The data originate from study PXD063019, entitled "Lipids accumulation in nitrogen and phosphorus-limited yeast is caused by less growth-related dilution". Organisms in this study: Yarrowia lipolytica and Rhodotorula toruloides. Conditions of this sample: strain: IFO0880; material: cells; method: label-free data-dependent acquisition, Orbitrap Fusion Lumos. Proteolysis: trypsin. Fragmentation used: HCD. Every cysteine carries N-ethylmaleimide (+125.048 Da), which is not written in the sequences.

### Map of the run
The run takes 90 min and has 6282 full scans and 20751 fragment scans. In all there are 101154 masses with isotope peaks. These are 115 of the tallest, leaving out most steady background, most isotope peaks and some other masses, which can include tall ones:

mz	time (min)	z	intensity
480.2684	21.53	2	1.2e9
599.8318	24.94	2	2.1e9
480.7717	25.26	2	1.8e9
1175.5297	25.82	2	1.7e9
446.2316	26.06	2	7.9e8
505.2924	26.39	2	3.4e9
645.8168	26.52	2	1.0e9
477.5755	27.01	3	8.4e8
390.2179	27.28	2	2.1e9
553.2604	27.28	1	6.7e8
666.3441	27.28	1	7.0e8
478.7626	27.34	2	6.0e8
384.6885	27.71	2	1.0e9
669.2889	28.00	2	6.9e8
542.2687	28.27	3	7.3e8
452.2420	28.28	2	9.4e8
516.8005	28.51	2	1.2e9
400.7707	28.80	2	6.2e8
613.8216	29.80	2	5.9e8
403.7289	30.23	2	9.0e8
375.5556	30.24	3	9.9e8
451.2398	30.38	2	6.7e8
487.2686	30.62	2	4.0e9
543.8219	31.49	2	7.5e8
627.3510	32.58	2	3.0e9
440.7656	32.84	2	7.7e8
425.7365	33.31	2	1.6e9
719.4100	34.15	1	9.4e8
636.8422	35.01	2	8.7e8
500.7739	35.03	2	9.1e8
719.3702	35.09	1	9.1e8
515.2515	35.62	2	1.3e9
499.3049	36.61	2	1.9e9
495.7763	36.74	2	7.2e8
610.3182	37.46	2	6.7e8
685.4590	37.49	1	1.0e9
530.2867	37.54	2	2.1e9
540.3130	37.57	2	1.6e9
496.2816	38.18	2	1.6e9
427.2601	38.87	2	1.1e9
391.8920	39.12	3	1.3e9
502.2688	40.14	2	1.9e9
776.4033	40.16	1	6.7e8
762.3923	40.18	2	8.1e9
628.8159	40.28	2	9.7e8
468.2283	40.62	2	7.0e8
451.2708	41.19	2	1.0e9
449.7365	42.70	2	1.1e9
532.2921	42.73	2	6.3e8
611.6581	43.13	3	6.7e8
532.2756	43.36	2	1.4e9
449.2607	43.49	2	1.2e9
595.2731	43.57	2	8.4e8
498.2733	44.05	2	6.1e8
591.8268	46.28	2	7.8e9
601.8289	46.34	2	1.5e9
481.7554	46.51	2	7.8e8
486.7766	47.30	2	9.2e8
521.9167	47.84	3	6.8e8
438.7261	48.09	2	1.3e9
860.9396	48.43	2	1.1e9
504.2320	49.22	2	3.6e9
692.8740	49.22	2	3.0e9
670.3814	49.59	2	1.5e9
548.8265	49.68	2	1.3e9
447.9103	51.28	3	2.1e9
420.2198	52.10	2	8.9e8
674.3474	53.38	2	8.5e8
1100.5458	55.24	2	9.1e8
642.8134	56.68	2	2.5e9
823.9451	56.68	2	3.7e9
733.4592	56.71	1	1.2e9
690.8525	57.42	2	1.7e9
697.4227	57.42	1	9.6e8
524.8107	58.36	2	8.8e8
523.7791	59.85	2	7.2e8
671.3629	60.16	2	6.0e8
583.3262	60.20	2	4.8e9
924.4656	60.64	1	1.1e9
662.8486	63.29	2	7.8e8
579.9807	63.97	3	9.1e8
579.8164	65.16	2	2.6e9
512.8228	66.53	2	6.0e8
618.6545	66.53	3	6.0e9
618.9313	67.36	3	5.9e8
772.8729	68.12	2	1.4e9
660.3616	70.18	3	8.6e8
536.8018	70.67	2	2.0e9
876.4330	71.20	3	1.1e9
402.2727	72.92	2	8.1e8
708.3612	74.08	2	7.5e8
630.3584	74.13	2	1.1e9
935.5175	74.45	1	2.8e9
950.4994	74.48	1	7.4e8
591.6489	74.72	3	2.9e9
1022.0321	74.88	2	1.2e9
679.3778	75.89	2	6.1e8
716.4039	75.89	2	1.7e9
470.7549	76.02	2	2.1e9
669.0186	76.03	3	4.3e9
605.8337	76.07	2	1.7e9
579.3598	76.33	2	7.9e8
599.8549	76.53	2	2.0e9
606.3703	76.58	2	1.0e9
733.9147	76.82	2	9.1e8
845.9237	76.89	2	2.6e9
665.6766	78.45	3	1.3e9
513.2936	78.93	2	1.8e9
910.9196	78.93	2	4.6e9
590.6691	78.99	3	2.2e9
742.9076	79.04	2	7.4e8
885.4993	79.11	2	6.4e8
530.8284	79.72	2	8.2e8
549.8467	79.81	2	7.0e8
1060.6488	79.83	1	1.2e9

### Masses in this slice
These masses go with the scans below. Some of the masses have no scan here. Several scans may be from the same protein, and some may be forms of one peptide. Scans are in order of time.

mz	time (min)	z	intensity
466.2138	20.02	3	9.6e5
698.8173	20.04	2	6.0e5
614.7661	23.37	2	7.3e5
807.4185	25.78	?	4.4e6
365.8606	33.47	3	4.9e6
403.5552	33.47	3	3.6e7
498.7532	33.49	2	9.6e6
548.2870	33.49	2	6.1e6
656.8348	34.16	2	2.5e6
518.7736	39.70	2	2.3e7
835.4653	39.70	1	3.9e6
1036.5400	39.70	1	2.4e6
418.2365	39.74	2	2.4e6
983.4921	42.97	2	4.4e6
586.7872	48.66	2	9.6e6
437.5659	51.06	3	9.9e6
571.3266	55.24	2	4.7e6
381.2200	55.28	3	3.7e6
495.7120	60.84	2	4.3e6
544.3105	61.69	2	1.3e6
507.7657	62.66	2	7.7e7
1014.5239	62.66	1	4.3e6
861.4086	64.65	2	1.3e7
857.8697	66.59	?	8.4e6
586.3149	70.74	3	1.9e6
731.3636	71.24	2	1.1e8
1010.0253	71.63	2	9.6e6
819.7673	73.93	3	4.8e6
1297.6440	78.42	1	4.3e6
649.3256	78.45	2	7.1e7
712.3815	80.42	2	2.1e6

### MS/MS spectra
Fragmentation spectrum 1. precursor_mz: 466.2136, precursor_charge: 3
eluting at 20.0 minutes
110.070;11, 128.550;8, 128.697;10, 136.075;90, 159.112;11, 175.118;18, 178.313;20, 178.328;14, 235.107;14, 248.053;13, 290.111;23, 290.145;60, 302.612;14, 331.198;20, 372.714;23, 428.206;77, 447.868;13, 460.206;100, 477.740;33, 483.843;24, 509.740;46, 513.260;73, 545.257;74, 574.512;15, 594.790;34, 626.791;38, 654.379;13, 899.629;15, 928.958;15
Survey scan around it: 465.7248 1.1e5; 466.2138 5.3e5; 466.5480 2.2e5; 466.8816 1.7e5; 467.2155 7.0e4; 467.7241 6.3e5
Peptide: GSYAVPM[Oxidation]RGGDDR
Est. probability: 0.99
Source protein: BY PROTMAP: gi|472582411|gb|EMS20097.1| transformer-SR ribonucleoprotein [Rhodosporidium toruloides NP11] gi|647402461|emb|CDR48717.1| RHTO0S19e03136g1_1 [Rhodosporidium toruloides] (FGENESH: predicted gene_13.265, A0A0K3CLN8)
Assigned peaks: y1 = 175.118 | y2 = 290.145 | y8 2+ = 460.206 | y9 2+ = 509.740 | y10 2+ = 545.257 | y11 2+ = 626.791 | y8-CH4SO 2+ = 428.206 | y9-CH4SO 2+ = 477.740 | y10-CH4SO 2+ = 513.260 | y11-CH4SO 2+ = 594.790 | b3-H2O = 290.111 | internal YA = 235.107 | imm Y = 136.075

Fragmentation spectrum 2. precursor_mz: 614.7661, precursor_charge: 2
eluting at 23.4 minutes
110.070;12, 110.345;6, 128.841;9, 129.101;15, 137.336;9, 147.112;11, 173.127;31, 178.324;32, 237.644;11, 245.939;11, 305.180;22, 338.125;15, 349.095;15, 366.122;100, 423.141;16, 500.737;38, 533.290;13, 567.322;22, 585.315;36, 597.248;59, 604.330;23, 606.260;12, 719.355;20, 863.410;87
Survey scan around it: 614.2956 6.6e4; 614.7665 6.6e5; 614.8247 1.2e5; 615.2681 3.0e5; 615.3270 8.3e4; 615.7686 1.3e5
Peptide: CHGSDAVESAK
Est. probability: 0.99
Source protein: Nucleoside diphosphate kinase (FGENESH: predicted gene_7.522, A0A0K3CM94)
Assigned peaks: y1 = 147.112 | y3 = 305.180 | y5 = 533.290 | y6 = 604.330 | y7 = 719.355 | y9 = 863.410 | y10 2+ = 500.737 | b2 = 366.122 | b3 = 423.141 | y1-H2O = 129.101 | a2 = 338.125 | p-NH3 2+ = 606.260 | imm H = 110.070

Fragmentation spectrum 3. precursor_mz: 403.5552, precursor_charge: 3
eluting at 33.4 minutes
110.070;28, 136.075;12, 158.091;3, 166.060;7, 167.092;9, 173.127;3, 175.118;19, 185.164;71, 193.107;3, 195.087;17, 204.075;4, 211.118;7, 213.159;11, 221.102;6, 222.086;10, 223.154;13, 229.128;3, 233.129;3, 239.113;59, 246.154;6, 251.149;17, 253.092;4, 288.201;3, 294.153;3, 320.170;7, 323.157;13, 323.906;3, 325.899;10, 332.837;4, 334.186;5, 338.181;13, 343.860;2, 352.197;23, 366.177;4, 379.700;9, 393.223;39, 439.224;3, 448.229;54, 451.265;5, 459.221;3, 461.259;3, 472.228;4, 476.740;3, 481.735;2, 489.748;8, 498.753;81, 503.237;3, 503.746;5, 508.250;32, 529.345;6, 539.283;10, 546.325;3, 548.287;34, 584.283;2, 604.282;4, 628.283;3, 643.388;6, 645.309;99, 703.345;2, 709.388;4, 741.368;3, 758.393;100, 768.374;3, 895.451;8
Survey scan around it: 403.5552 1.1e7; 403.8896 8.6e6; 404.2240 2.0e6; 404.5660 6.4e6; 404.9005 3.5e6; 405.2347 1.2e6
Peptide: LVTHLHDFAR
Est. probability: 0.99
Source protein: Intradiol ring-cleavage dioxygenase (AAT19DRAFT_12306, A0A2T0AFV7)
Assigned peaks: y1 = 175.118 | y2 = 246.154 | y3 = 393.223 | y4 = 508.250 | y5 = 645.309 | y5 2+ = 323.157 | y6 = 758.393 | y6 2+ = 379.700 | y7 = 895.451 | y7 2+ = 448.229 | y8 2+ = 498.753 | y8 3+ = 332.837 | y9 2+ = 548.287 | b2 = 213.159 | b4 = 451.265 | y1-NH3 = 158.091 | y2-NH3 = 229.128 | y5-NH3 = 628.283 | y6-NH3 = 741.368 | y7-H2O 2+ = 439.224 | y8-H2O 2+ = 489.748 | y9-H2O 2+ = 539.283 | a2 = 185.164 | internal TH-CO = 211.118 | internal TH-H2O = 221.102 | internal HL-CO = 223.154 | internal TH = 239.113 | internal HL = 251.149 | internal HD = 253.092 | internal VTH-H2O = 320.170 | internal THL-H2O = 334.186 | internal VTH = 338.181 | internal THL = 352.197 | internal LHD = 366.177 | internal HLHD = 503.237 | imm H = 110.070

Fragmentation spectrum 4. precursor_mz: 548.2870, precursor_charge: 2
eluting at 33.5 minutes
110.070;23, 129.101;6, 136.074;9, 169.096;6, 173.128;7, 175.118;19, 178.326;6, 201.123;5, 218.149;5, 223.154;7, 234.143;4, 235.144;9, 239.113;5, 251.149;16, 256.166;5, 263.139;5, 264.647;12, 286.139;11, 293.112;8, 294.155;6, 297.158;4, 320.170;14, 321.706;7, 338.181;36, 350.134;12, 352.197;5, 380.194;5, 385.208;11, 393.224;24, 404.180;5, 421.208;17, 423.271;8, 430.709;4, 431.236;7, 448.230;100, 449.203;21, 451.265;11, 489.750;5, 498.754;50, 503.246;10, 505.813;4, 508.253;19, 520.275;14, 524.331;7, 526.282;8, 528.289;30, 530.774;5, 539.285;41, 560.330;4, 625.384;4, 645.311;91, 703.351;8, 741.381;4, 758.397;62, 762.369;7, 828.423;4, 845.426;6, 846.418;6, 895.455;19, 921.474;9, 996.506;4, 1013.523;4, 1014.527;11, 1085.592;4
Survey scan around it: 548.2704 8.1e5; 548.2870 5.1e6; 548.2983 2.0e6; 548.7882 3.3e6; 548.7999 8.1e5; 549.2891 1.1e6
Compared with scan 3, the neutral mass is about 113.08 Da lighter. The two peak together, so the shorter may have broken off the longer in the ion source. The peaks in common include that scan's y1, y3, y4, y5, y6, y7, y7 2+ and y8 2+. Moved by the same mass: that scan's b4 to 338.181 (b3 here).
Peptide: VTHLHDFAR
Est. probability: 0.99
Source protein: Intradiol ring-cleavage dioxygenase (AAT19DRAFT_12306, A0A2T0AFV7)
Assigned peaks: y1 = 175.118 | y3 = 393.224 | y4 = 508.253 | y5 = 645.311 | y6 = 758.397 | y7 = 895.455 | y7 2+ = 448.230 | y8 = 996.506 | y8 2+ = 498.754 | b2 = 201.123 | b3 = 338.181 | b4 = 451.265 | b6 = 703.351 | b8 = 921.474 | y6-NH3 = 741.381 | y8-H2O 2+ = 489.750 | b3-H2O = 320.170 | a2 = 173.128 | a4 = 423.271 | p-H2O 2+ = 539.285 | internal HL-CO = 223.154 | internal TH = 239.113 | internal HL = 251.149 | internal THL = 352.197 | imm H = 110.070

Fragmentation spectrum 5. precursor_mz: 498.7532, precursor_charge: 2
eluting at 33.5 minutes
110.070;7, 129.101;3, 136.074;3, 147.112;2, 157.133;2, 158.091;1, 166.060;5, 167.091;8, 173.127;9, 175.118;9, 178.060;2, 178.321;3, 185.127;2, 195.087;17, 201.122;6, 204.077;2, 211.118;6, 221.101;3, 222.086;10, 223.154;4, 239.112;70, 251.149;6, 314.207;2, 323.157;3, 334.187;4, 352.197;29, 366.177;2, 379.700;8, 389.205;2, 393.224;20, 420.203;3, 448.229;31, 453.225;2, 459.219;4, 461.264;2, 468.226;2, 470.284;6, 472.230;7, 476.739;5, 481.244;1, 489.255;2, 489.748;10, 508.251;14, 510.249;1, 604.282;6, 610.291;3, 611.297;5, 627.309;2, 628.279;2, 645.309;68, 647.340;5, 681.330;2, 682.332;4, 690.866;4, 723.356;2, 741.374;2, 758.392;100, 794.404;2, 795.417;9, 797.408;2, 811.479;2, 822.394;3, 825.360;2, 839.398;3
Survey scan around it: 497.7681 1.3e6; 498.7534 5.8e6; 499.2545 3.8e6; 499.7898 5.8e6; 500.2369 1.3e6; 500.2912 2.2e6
Against scan 4, the neutral mass is about 99.07 Da lighter. The two peak together, so the shorter may have broken off the longer in the ion source. Shared peaks include scan 4's y1, y3, y4, y5, y6 and y7 2+. Moved by the same mass: scan 4's b3 to 239.112 (b2 here), b4 to 352.197 (b3 here), b6 to 604.282 (b5 here), b8 to 822.394 (b7 here).
Peptide: THLHDFAR
Est. probability: 0.99
Source protein: Intradiol ring-cleavage dioxygenase (AAT19DRAFT_12306, A0A2T0AFV7)
Assigned peaks: y1 = 175.118 | y3 = 393.224 | y4 = 508.251 | y5 = 645.309 | y5 2+ = 323.157 | y6 = 758.392 | y6 2+ = 379.700 | y7 2+ = 448.229 | b2 = 239.112 | b3 = 352.197 | b4 = 489.255 | b5 = 604.282 | b7 = 822.394 | y1-NH3 = 158.091 | y5-NH3 = 628.279 | b2-H2O = 221.101 | b3-H2O = 334.187 | a2 = 211.118 | a4 = 461.264 | p-H2O 2+ = 489.748 | internal HL-CO = 223.154 | internal HL = 251.149 | internal LHD = 366.177 | imm H = 110.070

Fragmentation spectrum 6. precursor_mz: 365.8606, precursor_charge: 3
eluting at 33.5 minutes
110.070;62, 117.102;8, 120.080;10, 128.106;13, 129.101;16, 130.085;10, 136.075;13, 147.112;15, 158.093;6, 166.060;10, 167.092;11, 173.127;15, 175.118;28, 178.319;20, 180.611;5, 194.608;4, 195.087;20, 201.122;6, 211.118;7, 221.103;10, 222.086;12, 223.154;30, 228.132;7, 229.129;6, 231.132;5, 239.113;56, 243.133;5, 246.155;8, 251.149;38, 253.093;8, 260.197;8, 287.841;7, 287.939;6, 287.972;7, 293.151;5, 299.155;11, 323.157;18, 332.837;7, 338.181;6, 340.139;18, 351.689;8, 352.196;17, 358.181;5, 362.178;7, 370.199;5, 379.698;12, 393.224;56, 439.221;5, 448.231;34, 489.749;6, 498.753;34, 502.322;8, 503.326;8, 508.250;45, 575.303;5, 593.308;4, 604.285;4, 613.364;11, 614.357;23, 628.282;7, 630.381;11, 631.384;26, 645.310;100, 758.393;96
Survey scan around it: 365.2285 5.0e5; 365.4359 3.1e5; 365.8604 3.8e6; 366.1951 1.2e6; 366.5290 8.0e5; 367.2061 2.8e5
The same neutral mass as scan 4, in a different charge state and at about the same time. Recurring here: that scan's b3, y1, y3, y4, y5, y6, y7 2+ and y8 2+.
Peptide: VTHLHDFAR
Est. probability: 0.99
Source protein: Intradiol ring-cleavage dioxygenase (AAT19DRAFT_12306, A0A2T0AFV7)
Assigned peaks: y1 = 175.118 | y2 = 246.155 | y3 = 393.224 | y4 = 508.250 | y5 = 645.310 | y5 2+ = 323.157 | y6 = 758.393 | y6 2+ = 379.698 | y7 2+ = 448.231 | y7 3+ = 299.155 | y8 2+ = 498.753 | y8 3+ = 332.837 | b2 = 201.122 | b3 = 338.181 | y1-NH3 = 158.093 | y2-NH3 = 229.129 | y5-NH3 = 628.282 | y7-H2O 2+ = 439.221 | y8-H2O 2+ = 489.749 | a2 = 173.127 | internal TH-CO = 211.118 | internal TH-H2O = 221.103 | internal HL-CO = 223.154 | internal TH = 239.113 | internal HL = 251.149 | internal HD = 253.093 | internal THL = 352.196 | imm H = 110.070 | imm F = 120.080

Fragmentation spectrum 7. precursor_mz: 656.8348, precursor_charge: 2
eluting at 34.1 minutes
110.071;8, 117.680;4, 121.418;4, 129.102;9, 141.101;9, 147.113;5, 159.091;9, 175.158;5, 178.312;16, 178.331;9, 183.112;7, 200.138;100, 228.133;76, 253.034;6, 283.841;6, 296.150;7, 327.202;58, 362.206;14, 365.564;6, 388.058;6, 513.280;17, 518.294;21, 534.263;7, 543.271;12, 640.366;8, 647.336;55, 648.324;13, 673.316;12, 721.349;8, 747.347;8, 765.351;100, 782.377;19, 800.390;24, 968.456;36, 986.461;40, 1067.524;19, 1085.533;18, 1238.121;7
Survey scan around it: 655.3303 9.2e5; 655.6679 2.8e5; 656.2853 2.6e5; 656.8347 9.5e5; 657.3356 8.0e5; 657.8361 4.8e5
Peptide: NIVWH[Oxidation]EGVSQK
Est. probability: 0.90
Source protein: Adenylyl-sulfate kinase (FGENESH: predicted gene_1.301, A0A061AW89)
Assigned peaks: y1 = 147.113 | y3 = 362.206 | y5 = 518.294 | y6 = 647.336 | y7 = 800.390 | y8 = 986.461 | y9 = 1085.533 | y9 2+ = 543.271 | b2 = 228.133 | b3 = 327.202 | b4 = 513.280 | y1-H2O = 129.102 | y7-H2O = 782.377 | y8-H2O = 968.456 | y9-H2O = 1067.524 | y9-H2O 2+ = 534.263 | a2 = 200.138 | p-NH3 2+ = 648.324 | imm H = 110.071 | imm W = 159.091

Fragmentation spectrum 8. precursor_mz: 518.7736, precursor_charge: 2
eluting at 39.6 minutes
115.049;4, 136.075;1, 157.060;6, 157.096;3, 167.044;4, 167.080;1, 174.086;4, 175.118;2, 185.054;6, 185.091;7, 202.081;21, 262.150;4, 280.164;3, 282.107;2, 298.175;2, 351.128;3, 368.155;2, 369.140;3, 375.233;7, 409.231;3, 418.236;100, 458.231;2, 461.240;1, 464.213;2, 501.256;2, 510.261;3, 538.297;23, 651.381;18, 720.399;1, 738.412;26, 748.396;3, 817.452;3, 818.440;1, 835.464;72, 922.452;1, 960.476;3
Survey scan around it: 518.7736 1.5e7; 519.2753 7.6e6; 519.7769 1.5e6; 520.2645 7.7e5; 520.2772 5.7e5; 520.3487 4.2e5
Peptide: SNPSLYISR
Est. probability: 0.99
Source protein: BY PROTMAP: gi|342320658|gb|EGU12597.1| Ribosomal processing [Rhodotorula glutinis ATCC 204091] (FGENESH: predicted gene_1.172, A0A0K3CB04)
Assigned peaks: y1 = 175.118 | y2 = 262.150 | y3 = 375.233 | y4 = 538.297 | y5 = 651.381 | y6 = 738.412 | y7 = 835.464 | y7 2+ = 418.236 | b2 = 202.081 | y6-H2O = 720.399 | y7-H2O = 817.452 | y7-NH3 = 818.440 | y7-H2O 2+ = 409.231 | b2-NH3 = 185.054 | b3-NH3 = 282.107 | b4-H2O = 368.155 | b4-NH3 = 369.140 | a2 = 174.086 | p-NH3 2+ = 510.261 | internal PS-CO = 157.096 | internal PS-H2O = 167.080 | internal PS = 185.091 | internal PSL-H2O = 280.164 | internal PSL = 298.175 | internal PSLY = 461.240 | imm Y = 136.075

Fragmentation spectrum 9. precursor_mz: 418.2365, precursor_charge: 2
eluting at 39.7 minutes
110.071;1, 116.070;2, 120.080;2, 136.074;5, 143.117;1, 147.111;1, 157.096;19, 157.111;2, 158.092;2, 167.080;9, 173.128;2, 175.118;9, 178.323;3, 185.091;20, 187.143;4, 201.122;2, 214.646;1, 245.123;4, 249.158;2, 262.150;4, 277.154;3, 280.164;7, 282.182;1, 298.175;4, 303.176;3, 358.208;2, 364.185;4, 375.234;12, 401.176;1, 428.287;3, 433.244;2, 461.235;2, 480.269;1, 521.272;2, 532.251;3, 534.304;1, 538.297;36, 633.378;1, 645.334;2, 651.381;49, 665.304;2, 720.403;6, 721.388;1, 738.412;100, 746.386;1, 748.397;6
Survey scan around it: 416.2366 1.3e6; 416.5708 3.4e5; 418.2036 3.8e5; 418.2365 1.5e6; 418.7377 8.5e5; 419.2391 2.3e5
Compared with scan 8, this peptide measures about 201.07 Da lighter. Shared peaks include scan 8's y1, y2, y3, y4, y5 and y6.
Peptide: PSLYISR
Est. probability: 0.99
Source protein: BY PROTMAP: gi|342320658|gb|EGU12597.1| Ribosomal processing [Rhodotorula glutinis ATCC 204091] (FGENESH: predicted gene_1.172, A0A0K3CB04)
Assigned peaks: y1 = 175.118 | y2 = 262.150 | y3 = 375.234 | y4 = 538.297 | y5 = 651.381 | y6 = 738.412 | b2 = 185.091 | b3 = 298.175 | b4 = 461.235 | y1-NH3 = 158.092 | y2-NH3 = 245.123 | y3-NH3 = 358.208 | y4-NH3 = 521.272 | y5-H2O = 633.378 | y6-H2O = 720.403 | y6-NH3 = 721.388 | b2-H2O = 167.080 | b3-H2O = 280.164 | a2 = 157.096 | a4 = 433.244 | internal SL-CO = 173.128 | internal SL = 201.122 | internal LY-CO = 249.158 | internal LY = 277.154 | internal SLY = 364.185 | imm Y = 136.074

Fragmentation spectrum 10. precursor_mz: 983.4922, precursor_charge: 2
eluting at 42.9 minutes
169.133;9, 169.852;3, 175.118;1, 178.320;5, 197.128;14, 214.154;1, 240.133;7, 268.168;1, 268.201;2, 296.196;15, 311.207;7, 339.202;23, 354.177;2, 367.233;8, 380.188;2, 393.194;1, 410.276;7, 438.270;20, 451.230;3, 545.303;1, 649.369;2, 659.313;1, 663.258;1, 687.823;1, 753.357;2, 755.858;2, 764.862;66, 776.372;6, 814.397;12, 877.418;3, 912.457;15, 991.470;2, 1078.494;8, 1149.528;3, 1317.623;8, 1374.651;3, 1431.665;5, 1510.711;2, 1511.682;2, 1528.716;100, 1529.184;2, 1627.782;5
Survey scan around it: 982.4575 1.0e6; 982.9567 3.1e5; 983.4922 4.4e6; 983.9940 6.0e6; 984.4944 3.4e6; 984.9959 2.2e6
Peptide: AAPVVPGGPAASNTPTGQSMR
Est. probability: 0.99
Source protein: RNA helicase (FGENESH: predicted gene_1.663, A0A0K3C877)
Assigned peaks: y1 = 175.118 | y3 = 393.194 | y7 = 776.372 | y8 = 877.418 | y9 = 991.470 | y10 = 1078.494 | y11 = 1149.528 | y13 = 1317.623 | y13 2+ = 659.313 | y14 = 1374.651 | y14 2+ = 687.823 | y15 = 1431.665 | y16 = 1528.716 | y16 2+ = 764.862 | y17 = 1627.782 | y17 2+ = 814.397 | y19 2+ = 912.457 | b3 = 240.133 | b4 = 339.202 | b5 = 438.270 | b8 = 649.369 | y16-H2O = 1510.711 | y16-NH3 = 1511.682 | y16-H2O 2+ = 755.858 | a4 = 311.207 | a5 = 410.276 | internal PV-CO = 169.133 | internal PV = 197.128 | internal PVV = 296.196 | internal APVV = 367.233 | internal PGGPAA = 451.230

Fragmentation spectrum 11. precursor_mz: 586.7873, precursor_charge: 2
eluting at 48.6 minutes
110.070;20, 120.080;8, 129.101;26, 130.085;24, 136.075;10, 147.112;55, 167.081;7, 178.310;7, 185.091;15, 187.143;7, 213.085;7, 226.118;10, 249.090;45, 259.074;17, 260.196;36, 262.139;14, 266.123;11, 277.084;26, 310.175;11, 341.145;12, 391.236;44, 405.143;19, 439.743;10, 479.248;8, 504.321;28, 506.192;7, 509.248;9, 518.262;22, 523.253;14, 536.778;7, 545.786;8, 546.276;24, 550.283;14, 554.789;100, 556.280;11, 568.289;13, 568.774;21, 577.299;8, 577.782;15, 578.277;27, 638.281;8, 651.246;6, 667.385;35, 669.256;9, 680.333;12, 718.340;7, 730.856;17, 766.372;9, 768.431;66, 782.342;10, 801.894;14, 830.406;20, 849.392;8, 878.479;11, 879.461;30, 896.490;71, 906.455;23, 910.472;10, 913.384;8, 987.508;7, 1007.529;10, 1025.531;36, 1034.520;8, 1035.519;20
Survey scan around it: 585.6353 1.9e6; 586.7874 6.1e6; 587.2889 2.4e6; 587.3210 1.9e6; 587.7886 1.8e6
Peptide: M[Oxidation]EQTYIMIK
Est. probability: 0.99
Source protein: Nucleoside diphosphate kinase (FGENESH: predicted gene_7.522, A0A0K3CM94)
Assigned peaks: y1 = 147.112 | y2 = 260.196 | y3 = 391.236 | y4 = 504.321 | y5 = 667.385 | y6 = 768.431 | y7 = 896.490 | y8 = 1025.531 | b2 = 277.084 | b3 = 405.143 | b4 = 506.192 | b5 = 669.256 | b6 = 782.342 | b7 = 913.384 | y1-H2O = 129.101 | y1-NH3 = 130.085 | y7-H2O = 878.479 | y7-NH3 = 879.461 | y7-H2O 2+ = 439.743 | y8-H2O = 1007.529 | b2-CH4SO = 213.085 | b2-H2O = 259.074 | b3-CH4SO = 341.145 | b5-H2O = 651.246 | b6-CH4SO = 718.340 | a2 = 249.090 | p-CH4SO 2+ = 554.789 | p-H2O 2+ = 577.782 | p-NH3 2+ = 578.277 | imm Y = 136.075

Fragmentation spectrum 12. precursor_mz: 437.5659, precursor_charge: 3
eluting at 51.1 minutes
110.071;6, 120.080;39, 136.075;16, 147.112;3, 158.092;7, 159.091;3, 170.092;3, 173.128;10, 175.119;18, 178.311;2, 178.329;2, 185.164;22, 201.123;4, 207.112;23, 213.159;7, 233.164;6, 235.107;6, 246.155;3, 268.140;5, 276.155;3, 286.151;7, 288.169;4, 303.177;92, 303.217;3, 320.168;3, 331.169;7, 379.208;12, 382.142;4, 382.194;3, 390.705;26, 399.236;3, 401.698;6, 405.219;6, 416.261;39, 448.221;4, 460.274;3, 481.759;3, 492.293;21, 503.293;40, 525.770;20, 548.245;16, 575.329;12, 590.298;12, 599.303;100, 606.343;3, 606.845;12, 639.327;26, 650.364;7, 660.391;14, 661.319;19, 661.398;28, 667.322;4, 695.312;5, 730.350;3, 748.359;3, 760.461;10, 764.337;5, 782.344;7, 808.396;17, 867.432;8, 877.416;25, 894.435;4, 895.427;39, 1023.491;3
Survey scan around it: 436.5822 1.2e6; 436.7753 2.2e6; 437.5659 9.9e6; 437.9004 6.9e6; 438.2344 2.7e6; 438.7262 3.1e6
Peptide: IFREDFSIGAR
Est. probability: 0.99
Source protein: RNA helicase (FGENESH: predicted gene_1.663, A0A0K3C877)
Assigned peaks: y1 = 175.119 | y2 = 246.155 | y3 = 303.177 | y4 = 416.261 | y5 = 503.293 | y6 = 650.364 | y8 = 894.435 | y9 2+ = 525.770 | y10 2+ = 599.303 | b5 2+ = 331.169 | b6 = 808.396 | b7 = 895.427 | b7 2+ = 448.221 | y1-NH3 = 158.092 | y3-NH3 = 286.151 | y4-NH3 = 399.236 | y7-NH3 = 748.359 | y10-H2O 2+ = 590.298 | b7-H2O = 877.416 | a2 = 233.164 | a7 = 867.432 | internal SI-CO = 173.128 | internal SI = 201.123 | internal FS-CO = 207.112 | internal FS = 235.107 | internal FRED = 548.245 | imm F = 120.080

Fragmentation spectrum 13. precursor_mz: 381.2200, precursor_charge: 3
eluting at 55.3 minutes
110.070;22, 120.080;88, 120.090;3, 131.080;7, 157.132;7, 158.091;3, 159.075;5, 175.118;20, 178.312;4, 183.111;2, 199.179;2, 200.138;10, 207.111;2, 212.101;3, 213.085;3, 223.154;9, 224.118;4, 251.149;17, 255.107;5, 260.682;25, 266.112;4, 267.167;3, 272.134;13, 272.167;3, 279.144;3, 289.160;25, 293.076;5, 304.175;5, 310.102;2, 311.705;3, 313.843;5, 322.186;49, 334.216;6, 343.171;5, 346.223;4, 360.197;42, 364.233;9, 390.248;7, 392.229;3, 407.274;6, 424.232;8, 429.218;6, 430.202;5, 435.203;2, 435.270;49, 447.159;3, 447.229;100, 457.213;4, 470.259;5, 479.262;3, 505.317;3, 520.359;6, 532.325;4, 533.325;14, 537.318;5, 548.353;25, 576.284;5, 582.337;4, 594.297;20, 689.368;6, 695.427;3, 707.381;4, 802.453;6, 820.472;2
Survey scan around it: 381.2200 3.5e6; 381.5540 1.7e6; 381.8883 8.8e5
Peptide: AIHLLFSANR
Est. probability: 0.99
Source protein: Thymidylate kinase (RHTO0S_07e05006g, A0A061B056)
Assigned peaks: y1 = 175.118 | y2 = 289.160 | y3 = 360.197 | y4 = 447.229 | y4 2+ = 224.118 | y5 = 594.297 | y6 = 707.381 | y8 2+ = 479.262 | b3 = 322.186 | b4 = 435.270 | b5 = 548.353 | b6 = 695.427 | y1-NH3 = 158.091 | y2-NH3 = 272.134 | y3-NH3 = 343.171 | y4-H2O = 429.218 | y4-NH3 = 430.202 | y5-H2O = 576.284 | y6-H2O = 689.368 | y7-H2O = 802.453 | y8-H2O 2+ = 470.259 | b3-H2O = 304.175 | a2 = 157.132 | a4 = 407.274 | a5 = 520.359 | internal SA-CO = 131.080 | internal SA = 159.075 | internal IH-CO = 223.154 | internal IH = 251.149 | internal IHL = 364.233 | imm H = 110.070 | imm F = 120.080

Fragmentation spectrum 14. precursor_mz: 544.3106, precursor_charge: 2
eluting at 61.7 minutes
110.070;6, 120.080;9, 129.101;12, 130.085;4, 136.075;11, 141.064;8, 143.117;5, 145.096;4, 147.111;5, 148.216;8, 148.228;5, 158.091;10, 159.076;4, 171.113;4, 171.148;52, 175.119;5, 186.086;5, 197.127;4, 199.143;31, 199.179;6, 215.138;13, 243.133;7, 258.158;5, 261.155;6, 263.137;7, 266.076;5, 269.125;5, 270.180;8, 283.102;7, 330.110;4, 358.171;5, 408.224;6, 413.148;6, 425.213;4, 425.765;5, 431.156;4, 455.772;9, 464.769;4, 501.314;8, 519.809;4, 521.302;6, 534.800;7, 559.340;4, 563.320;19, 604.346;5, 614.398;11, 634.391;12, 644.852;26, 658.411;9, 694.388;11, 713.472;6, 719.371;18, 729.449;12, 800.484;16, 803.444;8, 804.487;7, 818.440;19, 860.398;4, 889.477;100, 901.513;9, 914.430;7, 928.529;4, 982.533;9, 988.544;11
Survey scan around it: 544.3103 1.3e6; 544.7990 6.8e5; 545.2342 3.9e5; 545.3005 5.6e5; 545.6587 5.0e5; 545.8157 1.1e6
Peptide: VVAVDWALSK
Est. probability: 0.99
Source protein: BY PROTMAP: gi|342320658|gb|EGU12597.1| Ribosomal processing [Rhodotorula glutinis ATCC 204091] (FGENESH: predicted gene_1.172, A0A0K3CB04)
Assigned peaks: y1 = 147.111 | y5 = 604.346 | y6 = 719.371 | y7 = 818.440 | y8 = 889.477 | y9 = 988.544 | b2 = 199.143 | b3 = 270.180 | y1-H2O = 129.101 | y1-NH3 = 130.085 | a2 = 171.148

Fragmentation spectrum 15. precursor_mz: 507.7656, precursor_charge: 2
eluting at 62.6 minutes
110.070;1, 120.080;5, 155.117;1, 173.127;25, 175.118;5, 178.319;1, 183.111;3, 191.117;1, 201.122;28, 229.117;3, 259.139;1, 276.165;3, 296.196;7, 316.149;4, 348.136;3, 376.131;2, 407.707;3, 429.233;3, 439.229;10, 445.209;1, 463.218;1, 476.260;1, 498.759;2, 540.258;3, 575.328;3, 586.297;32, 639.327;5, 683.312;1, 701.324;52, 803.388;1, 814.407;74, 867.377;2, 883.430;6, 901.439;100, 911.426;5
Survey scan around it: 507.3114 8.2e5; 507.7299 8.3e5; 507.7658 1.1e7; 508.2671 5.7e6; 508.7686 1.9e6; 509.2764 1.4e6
Peptide: ISLDFYTR
Est. probability: 0.99
Source protein: lactoylglutathione lyase (RHTO0S_06e06810g, A0A061AX78)
Assigned peaks: y1 = 175.118 | y2 = 276.165 | y3 = 439.229 | y4 = 586.297 | y5 = 701.324 | y6 = 814.407 | y6 2+ = 407.707 | y7 = 901.439 | b2 = 201.122 | b4 = 429.233 | y2-NH3 = 259.139 | y5-H2O = 683.312 | y7-H2O = 883.430 | b2-H2O = 183.111 | b3-H2O = 296.196 | a2 = 173.127 | p-H2O 2+ = 498.759 | internal LD = 229.117 | internal SLD = 316.149 | internal SLDF = 463.218 | imm F = 120.080

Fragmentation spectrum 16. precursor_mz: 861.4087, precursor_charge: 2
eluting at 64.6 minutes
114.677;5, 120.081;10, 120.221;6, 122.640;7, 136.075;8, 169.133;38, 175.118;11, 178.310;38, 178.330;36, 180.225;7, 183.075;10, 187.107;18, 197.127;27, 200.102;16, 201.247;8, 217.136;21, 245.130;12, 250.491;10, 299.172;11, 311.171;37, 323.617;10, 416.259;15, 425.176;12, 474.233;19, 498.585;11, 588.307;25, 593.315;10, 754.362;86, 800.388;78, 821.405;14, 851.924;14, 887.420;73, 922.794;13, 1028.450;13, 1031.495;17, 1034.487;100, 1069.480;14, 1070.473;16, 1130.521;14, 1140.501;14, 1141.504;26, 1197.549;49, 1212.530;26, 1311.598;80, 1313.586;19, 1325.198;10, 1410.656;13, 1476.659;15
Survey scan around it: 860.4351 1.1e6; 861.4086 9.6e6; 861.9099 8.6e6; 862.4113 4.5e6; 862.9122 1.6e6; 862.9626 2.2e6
Peptide: DVPVNYFSPDGDLQR
Est. probability: 0.99
Source protein: ABC-2 type transporter-domain containing protein (AAT19DRAFT_14911, A0A2T0A989)
Assigned peaks: y1 = 175.118 | y3 = 416.259 | y5 = 588.307 | y7 = 800.388 | y8 = 887.420 | y9 = 1034.487 | y10 = 1197.549 | y11 = 1311.598 | y12 = 1410.656 | y13 2+ = 754.362 | a2 = 187.107 | internal VP-CO = 169.133 | internal VP = 197.127 | internal PVN = 311.171 | internal PVNY = 474.233 | imm F = 120.081 | imm Y = 136.075

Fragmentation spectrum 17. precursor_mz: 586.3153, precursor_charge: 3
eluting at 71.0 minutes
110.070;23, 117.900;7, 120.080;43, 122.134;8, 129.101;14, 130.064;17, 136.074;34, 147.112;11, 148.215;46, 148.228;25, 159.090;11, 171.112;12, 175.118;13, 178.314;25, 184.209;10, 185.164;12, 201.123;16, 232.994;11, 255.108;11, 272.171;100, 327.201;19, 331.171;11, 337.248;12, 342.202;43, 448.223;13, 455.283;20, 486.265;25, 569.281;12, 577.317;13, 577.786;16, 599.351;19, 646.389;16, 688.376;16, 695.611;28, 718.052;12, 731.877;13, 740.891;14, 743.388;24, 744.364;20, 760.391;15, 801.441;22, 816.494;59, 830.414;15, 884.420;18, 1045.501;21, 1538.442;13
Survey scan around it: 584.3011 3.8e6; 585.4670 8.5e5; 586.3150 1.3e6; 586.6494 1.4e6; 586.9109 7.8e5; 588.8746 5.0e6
Peptide: DRLTWASTNLLVDPR
Est. probability: 0.98
Source protein: FGENESH: predicted gene_8.483 protein (FGENESH: predicted gene_8.483, A0A0K3CJD2)
Assigned peaks: y1 = 175.118 | y2 = 272.171 | y5 = 599.351 | b4 = 486.265 | b6 = 743.388 | b7 = 830.414 | b9 = 1045.501 | b2-NH3 = 255.108 | imm W = 159.090

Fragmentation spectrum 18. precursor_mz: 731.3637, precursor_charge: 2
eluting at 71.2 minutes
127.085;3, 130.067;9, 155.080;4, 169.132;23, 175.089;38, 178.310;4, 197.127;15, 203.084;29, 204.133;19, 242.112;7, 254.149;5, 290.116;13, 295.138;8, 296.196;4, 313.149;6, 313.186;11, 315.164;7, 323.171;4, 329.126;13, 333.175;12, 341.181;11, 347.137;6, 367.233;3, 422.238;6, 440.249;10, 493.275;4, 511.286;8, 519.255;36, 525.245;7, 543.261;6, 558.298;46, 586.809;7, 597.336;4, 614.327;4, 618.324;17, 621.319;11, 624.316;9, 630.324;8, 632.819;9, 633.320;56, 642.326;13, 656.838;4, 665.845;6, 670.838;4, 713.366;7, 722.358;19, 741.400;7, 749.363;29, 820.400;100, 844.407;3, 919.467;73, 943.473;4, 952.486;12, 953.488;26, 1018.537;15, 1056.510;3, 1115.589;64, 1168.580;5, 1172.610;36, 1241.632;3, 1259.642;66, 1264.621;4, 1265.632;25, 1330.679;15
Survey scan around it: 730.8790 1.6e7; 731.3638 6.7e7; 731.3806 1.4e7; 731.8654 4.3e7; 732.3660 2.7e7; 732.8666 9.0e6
Peptide: MASGPVVAMVWEGK
Est. probability: 0.99
Source protein: Nucleoside diphosphate kinase (FGENESH: predicted gene_7.522, A0A0K3CM94)
Assigned peaks: y2 = 204.133 | y3 = 333.175 | y4 = 519.255 | y5 = 618.324 | y6 = 749.363 | y7 = 820.400 | y8 = 919.467 | y9 = 1018.537 | y10 = 1115.589 | y10 2+ = 558.298 | y11 = 1172.610 | y11 2+ = 586.809 | y12 = 1259.642 | y12 2+ = 630.324 | y13 = 1330.679 | y13 2+ = 665.845 | b2 = 203.084 | b3 = 290.116 | b4 = 347.137 | b6 = 543.261 | b7 = 642.326 | b8 = 713.366 | b9 = 844.407 | b10 = 943.473 | y3-H2O = 315.164 | y12-H2O = 1241.632 | y12-H2O 2+ = 621.319 | y13-H2O 2+ = 656.838 | b4-H2O = 329.126 | b6-H2O = 525.245 | b7-H2O = 624.316 | a2 = 175.089 | p-H2O 2+ = 722.358 | internal GP-CO = 127.085 | internal GP = 155.080 | internal PV-CO = 169.132 | internal PV = 197.127 | internal SGP = 242.112 | internal GPV = 254.149 | internal PVV = 296.196 | internal ASGP = 313.149 | internal SGPV = 341.181 | internal PVVA = 367.233

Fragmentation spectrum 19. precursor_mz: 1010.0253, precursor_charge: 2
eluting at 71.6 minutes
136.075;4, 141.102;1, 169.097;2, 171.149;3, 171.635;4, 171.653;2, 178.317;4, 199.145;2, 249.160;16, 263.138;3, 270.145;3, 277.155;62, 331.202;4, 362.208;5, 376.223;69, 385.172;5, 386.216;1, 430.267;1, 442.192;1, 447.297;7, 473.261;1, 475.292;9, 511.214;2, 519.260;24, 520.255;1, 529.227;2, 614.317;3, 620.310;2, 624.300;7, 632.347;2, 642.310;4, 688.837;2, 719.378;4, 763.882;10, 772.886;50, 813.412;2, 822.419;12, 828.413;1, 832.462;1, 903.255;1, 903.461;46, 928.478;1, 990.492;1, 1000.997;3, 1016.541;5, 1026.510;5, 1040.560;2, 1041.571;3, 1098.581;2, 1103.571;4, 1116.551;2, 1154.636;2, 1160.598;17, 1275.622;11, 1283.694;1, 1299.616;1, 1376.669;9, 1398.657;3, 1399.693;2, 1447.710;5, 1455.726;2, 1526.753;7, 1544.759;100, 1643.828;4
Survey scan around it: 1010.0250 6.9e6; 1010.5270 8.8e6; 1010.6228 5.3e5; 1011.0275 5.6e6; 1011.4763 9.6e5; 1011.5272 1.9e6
Peptide: not identified

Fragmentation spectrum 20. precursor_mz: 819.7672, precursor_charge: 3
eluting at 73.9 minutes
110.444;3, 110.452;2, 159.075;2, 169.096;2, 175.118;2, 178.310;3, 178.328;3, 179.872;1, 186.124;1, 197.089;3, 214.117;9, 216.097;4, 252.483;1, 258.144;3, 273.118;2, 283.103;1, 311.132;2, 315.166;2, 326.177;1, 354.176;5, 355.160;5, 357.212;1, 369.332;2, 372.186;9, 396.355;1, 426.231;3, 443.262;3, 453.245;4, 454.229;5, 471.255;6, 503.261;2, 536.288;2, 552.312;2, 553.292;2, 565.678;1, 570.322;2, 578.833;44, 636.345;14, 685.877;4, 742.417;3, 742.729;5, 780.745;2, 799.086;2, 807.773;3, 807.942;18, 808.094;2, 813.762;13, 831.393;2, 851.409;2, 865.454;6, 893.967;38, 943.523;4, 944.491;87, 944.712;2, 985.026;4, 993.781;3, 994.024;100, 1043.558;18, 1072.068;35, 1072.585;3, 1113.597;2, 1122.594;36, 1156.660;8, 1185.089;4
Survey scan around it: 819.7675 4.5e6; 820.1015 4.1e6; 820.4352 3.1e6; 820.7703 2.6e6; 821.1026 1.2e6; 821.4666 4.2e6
Peptide: VNTGVVTGDMLVN[Deamidated]GRPLPVSFQR
Est. probability: 0.98
Source protein: ABC-2 type transporter-domain containing protein (AAT19DRAFT_14911, A0A2T0A989)
Assigned peaks: y1 = 175.118 | y5 = 636.345 | y10 = 1156.660 | y10 2+ = 578.833 | y12 2+ = 685.877 | y13 2+ = 742.417 | y14 2+ = 807.942 | y15 2+ = 865.454 | y16 2+ = 893.967 | y17 2+ = 944.491 | y18 2+ = 994.024 | y19 2+ = 1043.558 | y20 2+ = 1072.068 | y21 2+ = 1122.594 | b2 = 214.117 | b3 = 315.166 | b4 = 372.186 | b5 = 471.255 | b6 = 570.322 | y18-H2O 2+ = 985.026 | y21-H2O 2+ = 1113.597 | b2-NH3 = 197.089 | b4-H2O = 354.176 | b4-NH3 = 355.160 | b5-H2O = 453.245 | b5-NH3 = 454.229 | b6-H2O = 552.312 | b6-NH3 = 553.292 | a2 = 186.124 | a5 = 443.262 | p-H2O 3+ = 813.762 | internal TG = 159.075 | internal NT = 216.097 | internal TGV = 258.144 | internal NTG = 273.118 | internal TGVV = 357.212

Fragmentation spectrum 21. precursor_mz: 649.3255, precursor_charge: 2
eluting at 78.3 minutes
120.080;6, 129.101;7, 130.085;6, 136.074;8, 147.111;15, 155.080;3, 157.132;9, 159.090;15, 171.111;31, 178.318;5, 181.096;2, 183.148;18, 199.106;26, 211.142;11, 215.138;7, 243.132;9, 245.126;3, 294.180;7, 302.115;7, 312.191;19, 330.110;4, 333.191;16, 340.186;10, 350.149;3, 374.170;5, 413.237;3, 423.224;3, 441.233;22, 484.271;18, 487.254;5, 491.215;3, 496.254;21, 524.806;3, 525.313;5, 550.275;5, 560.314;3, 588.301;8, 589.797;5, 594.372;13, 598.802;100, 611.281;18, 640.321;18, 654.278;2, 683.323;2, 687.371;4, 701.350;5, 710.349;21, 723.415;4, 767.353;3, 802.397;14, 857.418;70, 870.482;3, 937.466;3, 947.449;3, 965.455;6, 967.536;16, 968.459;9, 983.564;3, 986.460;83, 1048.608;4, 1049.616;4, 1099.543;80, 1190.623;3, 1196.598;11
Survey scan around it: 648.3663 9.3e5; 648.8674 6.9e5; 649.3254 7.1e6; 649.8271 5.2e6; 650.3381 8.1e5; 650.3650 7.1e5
Peptide: TPLEFVDYWK
Est. probability: 0.99
Source protein: ABC-2 type transporter-domain containing protein (AAT19DRAFT_14911, A0A2T0A989)
Assigned peaks: y1 = 147.111 | y2 = 333.191 | y3 = 496.254 | y4 = 611.281 | y5 = 710.349 | y6 = 857.418 | y7 = 986.460 | y8 = 1099.543 | y8 2+ = 550.275 | y9 = 1196.598 | y9 2+ = 598.802 | b2 = 199.106 | b3 = 312.191 | b4 = 441.233 | b5 = 588.301 | b6 = 687.371 | b7 = 802.397 | b8 = 965.455 | y1-H2O = 129.101 | y1-NH3 = 130.085 | y9-H2O 2+ = 589.797 | b2-H2O = 181.096 | b3-H2O = 294.180 | b4-H2O = 423.224 | b8-H2O = 947.449 | a2 = 171.111 | a4 = 413.237 | a8 = 937.466 | p-H2O 2+ = 640.321 | internal PL-CO = 183.148 | internal PL = 211.142 | internal LE-CO = 215.138 | internal LE = 243.132 | internal PLE = 340.186 | internal YW = 350.149 | internal PLEF = 487.254 | internal EFVD = 491.215 | internal PLEFVD = 701.350 | imm F = 120.080 | imm Y = 136.074 | imm W = 159.090

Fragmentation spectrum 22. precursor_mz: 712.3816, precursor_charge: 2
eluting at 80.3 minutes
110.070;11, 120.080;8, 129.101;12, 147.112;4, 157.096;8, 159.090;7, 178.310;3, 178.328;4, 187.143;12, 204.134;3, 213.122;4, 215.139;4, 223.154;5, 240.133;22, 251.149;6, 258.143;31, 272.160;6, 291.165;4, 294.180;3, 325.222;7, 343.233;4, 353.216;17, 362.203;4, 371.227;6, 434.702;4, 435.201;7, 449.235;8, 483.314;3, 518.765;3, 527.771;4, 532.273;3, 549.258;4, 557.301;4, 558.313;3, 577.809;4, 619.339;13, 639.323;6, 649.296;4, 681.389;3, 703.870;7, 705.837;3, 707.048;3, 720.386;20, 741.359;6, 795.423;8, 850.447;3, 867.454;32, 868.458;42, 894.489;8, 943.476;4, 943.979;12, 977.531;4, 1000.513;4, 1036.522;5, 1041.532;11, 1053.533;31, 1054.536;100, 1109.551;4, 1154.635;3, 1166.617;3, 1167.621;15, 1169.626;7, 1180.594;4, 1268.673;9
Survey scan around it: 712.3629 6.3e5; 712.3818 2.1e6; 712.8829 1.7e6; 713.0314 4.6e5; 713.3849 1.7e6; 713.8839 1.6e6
Peptide: GVTIWFTGLSASGK
Est. probability: 0.65
Alternative assignments: GVTLWFTGLSASGK (prob. 0.30)
Source protein: Adenylyl-sulfate kinase (FGENESH: predicted gene_1.301, A0A061AW89)
Assigned peaks, taking the likeliest candidate: y1 = 147.112 | y2 = 204.134 | y3 = 291.165 | y4 = 362.203 | y5 = 449.235 | y7 = 619.339 | y8 = 720.386 | y9 = 867.454 | y10 = 1053.533 | y11 = 1166.617 | b2 = 157.096 | b3 = 258.143 | b4 = 371.227 | b5 = 557.301 | b3-H2O = 240.133 | b4-H2O = 353.216 | a2 = 129.101 | a4 = 343.233 | p-NH3 2+ = 703.870 | internal TI-CO = 187.143 | internal TI = 215.139 | internal TGL = 272.160 | internal WFT = 435.201 | imm F = 120.080 | imm W = 159.090

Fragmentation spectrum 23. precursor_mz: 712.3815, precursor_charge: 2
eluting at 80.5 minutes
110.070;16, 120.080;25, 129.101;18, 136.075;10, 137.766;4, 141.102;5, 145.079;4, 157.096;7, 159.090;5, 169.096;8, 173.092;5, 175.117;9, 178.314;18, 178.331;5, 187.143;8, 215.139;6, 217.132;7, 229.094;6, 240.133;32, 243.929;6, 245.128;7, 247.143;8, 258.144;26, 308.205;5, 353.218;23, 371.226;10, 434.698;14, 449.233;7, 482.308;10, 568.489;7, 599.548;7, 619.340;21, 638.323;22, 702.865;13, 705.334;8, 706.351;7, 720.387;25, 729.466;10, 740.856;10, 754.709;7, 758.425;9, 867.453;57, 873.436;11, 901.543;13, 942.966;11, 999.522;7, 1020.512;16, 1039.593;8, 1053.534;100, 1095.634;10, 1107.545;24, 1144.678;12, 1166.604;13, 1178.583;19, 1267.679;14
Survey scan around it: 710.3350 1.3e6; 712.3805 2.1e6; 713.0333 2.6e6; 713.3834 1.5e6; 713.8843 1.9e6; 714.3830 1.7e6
Peptide: GVTIWFTGLSASGK
Est. probability: 0.65
Alternative assignments: GVTLWFTGLSASGK (prob. 0.30)
Source protein: Adenylyl-sulfate kinase (FGENESH: predicted gene_1.301, A0A061AW89)
Assigned peaks, taking the likeliest candidate: y5 = 449.233 | y7 = 619.340 | y8 = 720.387 | y9 = 867.453 | y10 = 1053.534 | y11 = 1166.604 | y12 = 1267.679 | b2 = 157.096 | b3 = 258.144 | b4 = 371.226 | b3-H2O = 240.133 | b4-H2O = 353.218 | a2 = 129.101 | internal TI-CO = 187.143 | internal TI = 215.139 | imm F = 120.080 | imm W = 159.090

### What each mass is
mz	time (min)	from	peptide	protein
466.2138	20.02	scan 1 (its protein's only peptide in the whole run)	GSYAVPM[Oxidation]RGGDDR	BY PROTMAP: gi|472582411|gb|EMS20097.1| transformer-SR ribonucleoprotein [Rhodosporidium toruloides NP11] gi|647402461|emb|CDR48717.1| RHTO0S19e03136g1_1 [Rhodosporidium toruloides] (A0A0K3CLN8) (rests on one peptide)
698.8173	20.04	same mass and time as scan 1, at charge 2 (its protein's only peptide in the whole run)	GSYAVPM[Oxidation]RGGDDR	BY PROTMAP: gi|472582411|gb|EMS20097.1| transformer-SR ribonucleoprotein [Rhodosporidium toruloides NP11] gi|647402461|emb|CDR48717.1| RHTO0S19e03136g1_1 [Rhodosporidium toruloides] (A0A0K3CLN8) (rests on one peptide)
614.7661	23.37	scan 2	CHGSDAVESAK	Nucleoside diphosphate kinase (A0A0K3CM94)
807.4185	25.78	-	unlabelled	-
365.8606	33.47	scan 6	VTHLHDFAR	Intradiol ring-cleavage dioxygenase (A0A2T0AFV7)
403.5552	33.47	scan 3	LVTHLHDFAR	Intradiol ring-cleavage dioxygenase (A0A2T0AFV7)
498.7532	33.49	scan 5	THLHDFAR	Intradiol ring-cleavage dioxygenase (A0A2T0AFV7)
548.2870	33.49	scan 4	VTHLHDFAR	Intradiol ring-cleavage dioxygenase (A0A2T0AFV7)
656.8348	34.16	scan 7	NIVWH[Oxidation]EGVSQK	Adenylyl-sulfate kinase (A0A061AW89)
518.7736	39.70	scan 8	SNPSLYISR	BY PROTMAP: gi|342320658|gb|EGU12597.1| Ribosomal processing [Rhodotorula glutinis ATCC 204091] (A0A0K3CB04)
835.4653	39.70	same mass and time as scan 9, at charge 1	PSLYISR	BY PROTMAP: gi|342320658|gb|EGU12597.1| Ribosomal processing [Rhodotorula glutinis ATCC 204091] (A0A0K3CB04)
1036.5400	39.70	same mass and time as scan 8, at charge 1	SNPSLYISR	BY PROTMAP: gi|342320658|gb|EGU12597.1| Ribosomal processing [Rhodotorula glutinis ATCC 204091] (A0A0K3CB04)
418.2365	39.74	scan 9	PSLYISR	BY PROTMAP: gi|342320658|gb|EGU12597.1| Ribosomal processing [Rhodotorula glutinis ATCC 204091] (A0A0K3CB04)
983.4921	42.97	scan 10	AAPVVPGGPAASNTPTGQSMR	RNA helicase (A0A0K3C877)
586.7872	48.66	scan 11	M[Oxidation]EQTYIMIK	Nucleoside diphosphate kinase (A0A0K3CM94)
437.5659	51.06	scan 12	IFREDFSIGAR	RNA helicase (A0A0K3C877)
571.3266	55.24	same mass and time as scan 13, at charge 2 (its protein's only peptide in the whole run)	AIHLLFSANR	Thymidylate kinase (A0A061B056) (rests on one peptide)
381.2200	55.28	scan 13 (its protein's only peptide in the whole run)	AIHLLFSANR	Thymidylate kinase (A0A061B056) (rests on one peptide)
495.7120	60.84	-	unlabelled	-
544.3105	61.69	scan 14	VVAVDWALSK	BY PROTMAP: gi|342320658|gb|EGU12597.1| Ribosomal processing [Rhodotorula glutinis ATCC 204091] (A0A0K3CB04)
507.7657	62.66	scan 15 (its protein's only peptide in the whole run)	ISLDFYTR	lactoylglutathione lyase (A0A061AX78) (rests on one peptide)
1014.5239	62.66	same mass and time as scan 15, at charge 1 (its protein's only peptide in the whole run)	ISLDFYTR	lactoylglutathione lyase (A0A061AX78) (rests on one peptide)
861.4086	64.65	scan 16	DVPVNYFSPDGDLQR	ABC-2 type transporter-domain containing protein (A0A2T0A989)
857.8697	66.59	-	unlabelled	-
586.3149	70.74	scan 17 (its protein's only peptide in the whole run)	DRLTWASTNLLVDPR	FGENESH: predicted gene_8.483 protein (A0A0K3CJD2) (rests on one peptide)
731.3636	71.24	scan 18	MASGPVVAMVWEGK	Nucleoside diphosphate kinase (A0A0K3CM94)
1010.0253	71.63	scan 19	unlabelled	-
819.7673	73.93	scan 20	VNTGVVTGDMLVN[Deamidated]GRPLPVSFQR	ABC-2 type transporter-domain containing protein (A0A2T0A989)
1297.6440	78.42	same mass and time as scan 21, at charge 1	TPLEFVDYWK	ABC-2 type transporter-domain containing protein (A0A2T0A989)
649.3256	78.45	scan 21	TPLEFVDYWK	ABC-2 type transporter-domain containing protein (A0A2T0A989)
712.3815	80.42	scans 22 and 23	GVTIWFTGLSASGK (I or L uncertain)	Adenylyl-sulfate kinase (A0A061AW89)

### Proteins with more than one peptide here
- Scans 2, 11 and 18: 3 peptides of Nucleoside diphosphate kinase (FGENESH: predicted gene_7.522, A0A0K3CM94). These scans cover residues 1-9, 65-78 and 114-124 of its 149 residues.
- Scans 3, 4, 5 and 6: 3 peptides of Intradiol ring-cleavage dioxygenase (AAT19DRAFT_12306, A0A2T0AFV7). These scans cover residues 81-90 of its 356 residues.
- Scans 7, 22 and 23: 2 peptides of Adenylyl-sulfate kinase (FGENESH: predicted gene_1.301, A0A061AW89). These scans cover residues 14-24 and 34-47 of its 208 residues.
- Scans 8, 9 and 14: 3 peptides of BY PROTMAP: gi|342320658|gb|EGU12597.1| Ribosomal processing [Rhodotorula glutinis ATCC 204091] (FGENESH: predicted gene_1.172, A0A0K3CB04). These scans cover residues 529-538 and 797-805 of its 1132 residues.
- Scans 10 and 12: 2 peptides of RNA helicase (FGENESH: predicted gene_1.663, A0A0K3C877). These scans cover residues 378-398 and 446-456 of its 903 residues.
- Scans 16, 20 and 21: 3 peptides of ABC-2 type transporter-domain containing protein (AAT19DRAFT_14911, A0A2T0A989). These scans cover residues 129-143, 498-507 and 971-993 of its 1590 residues.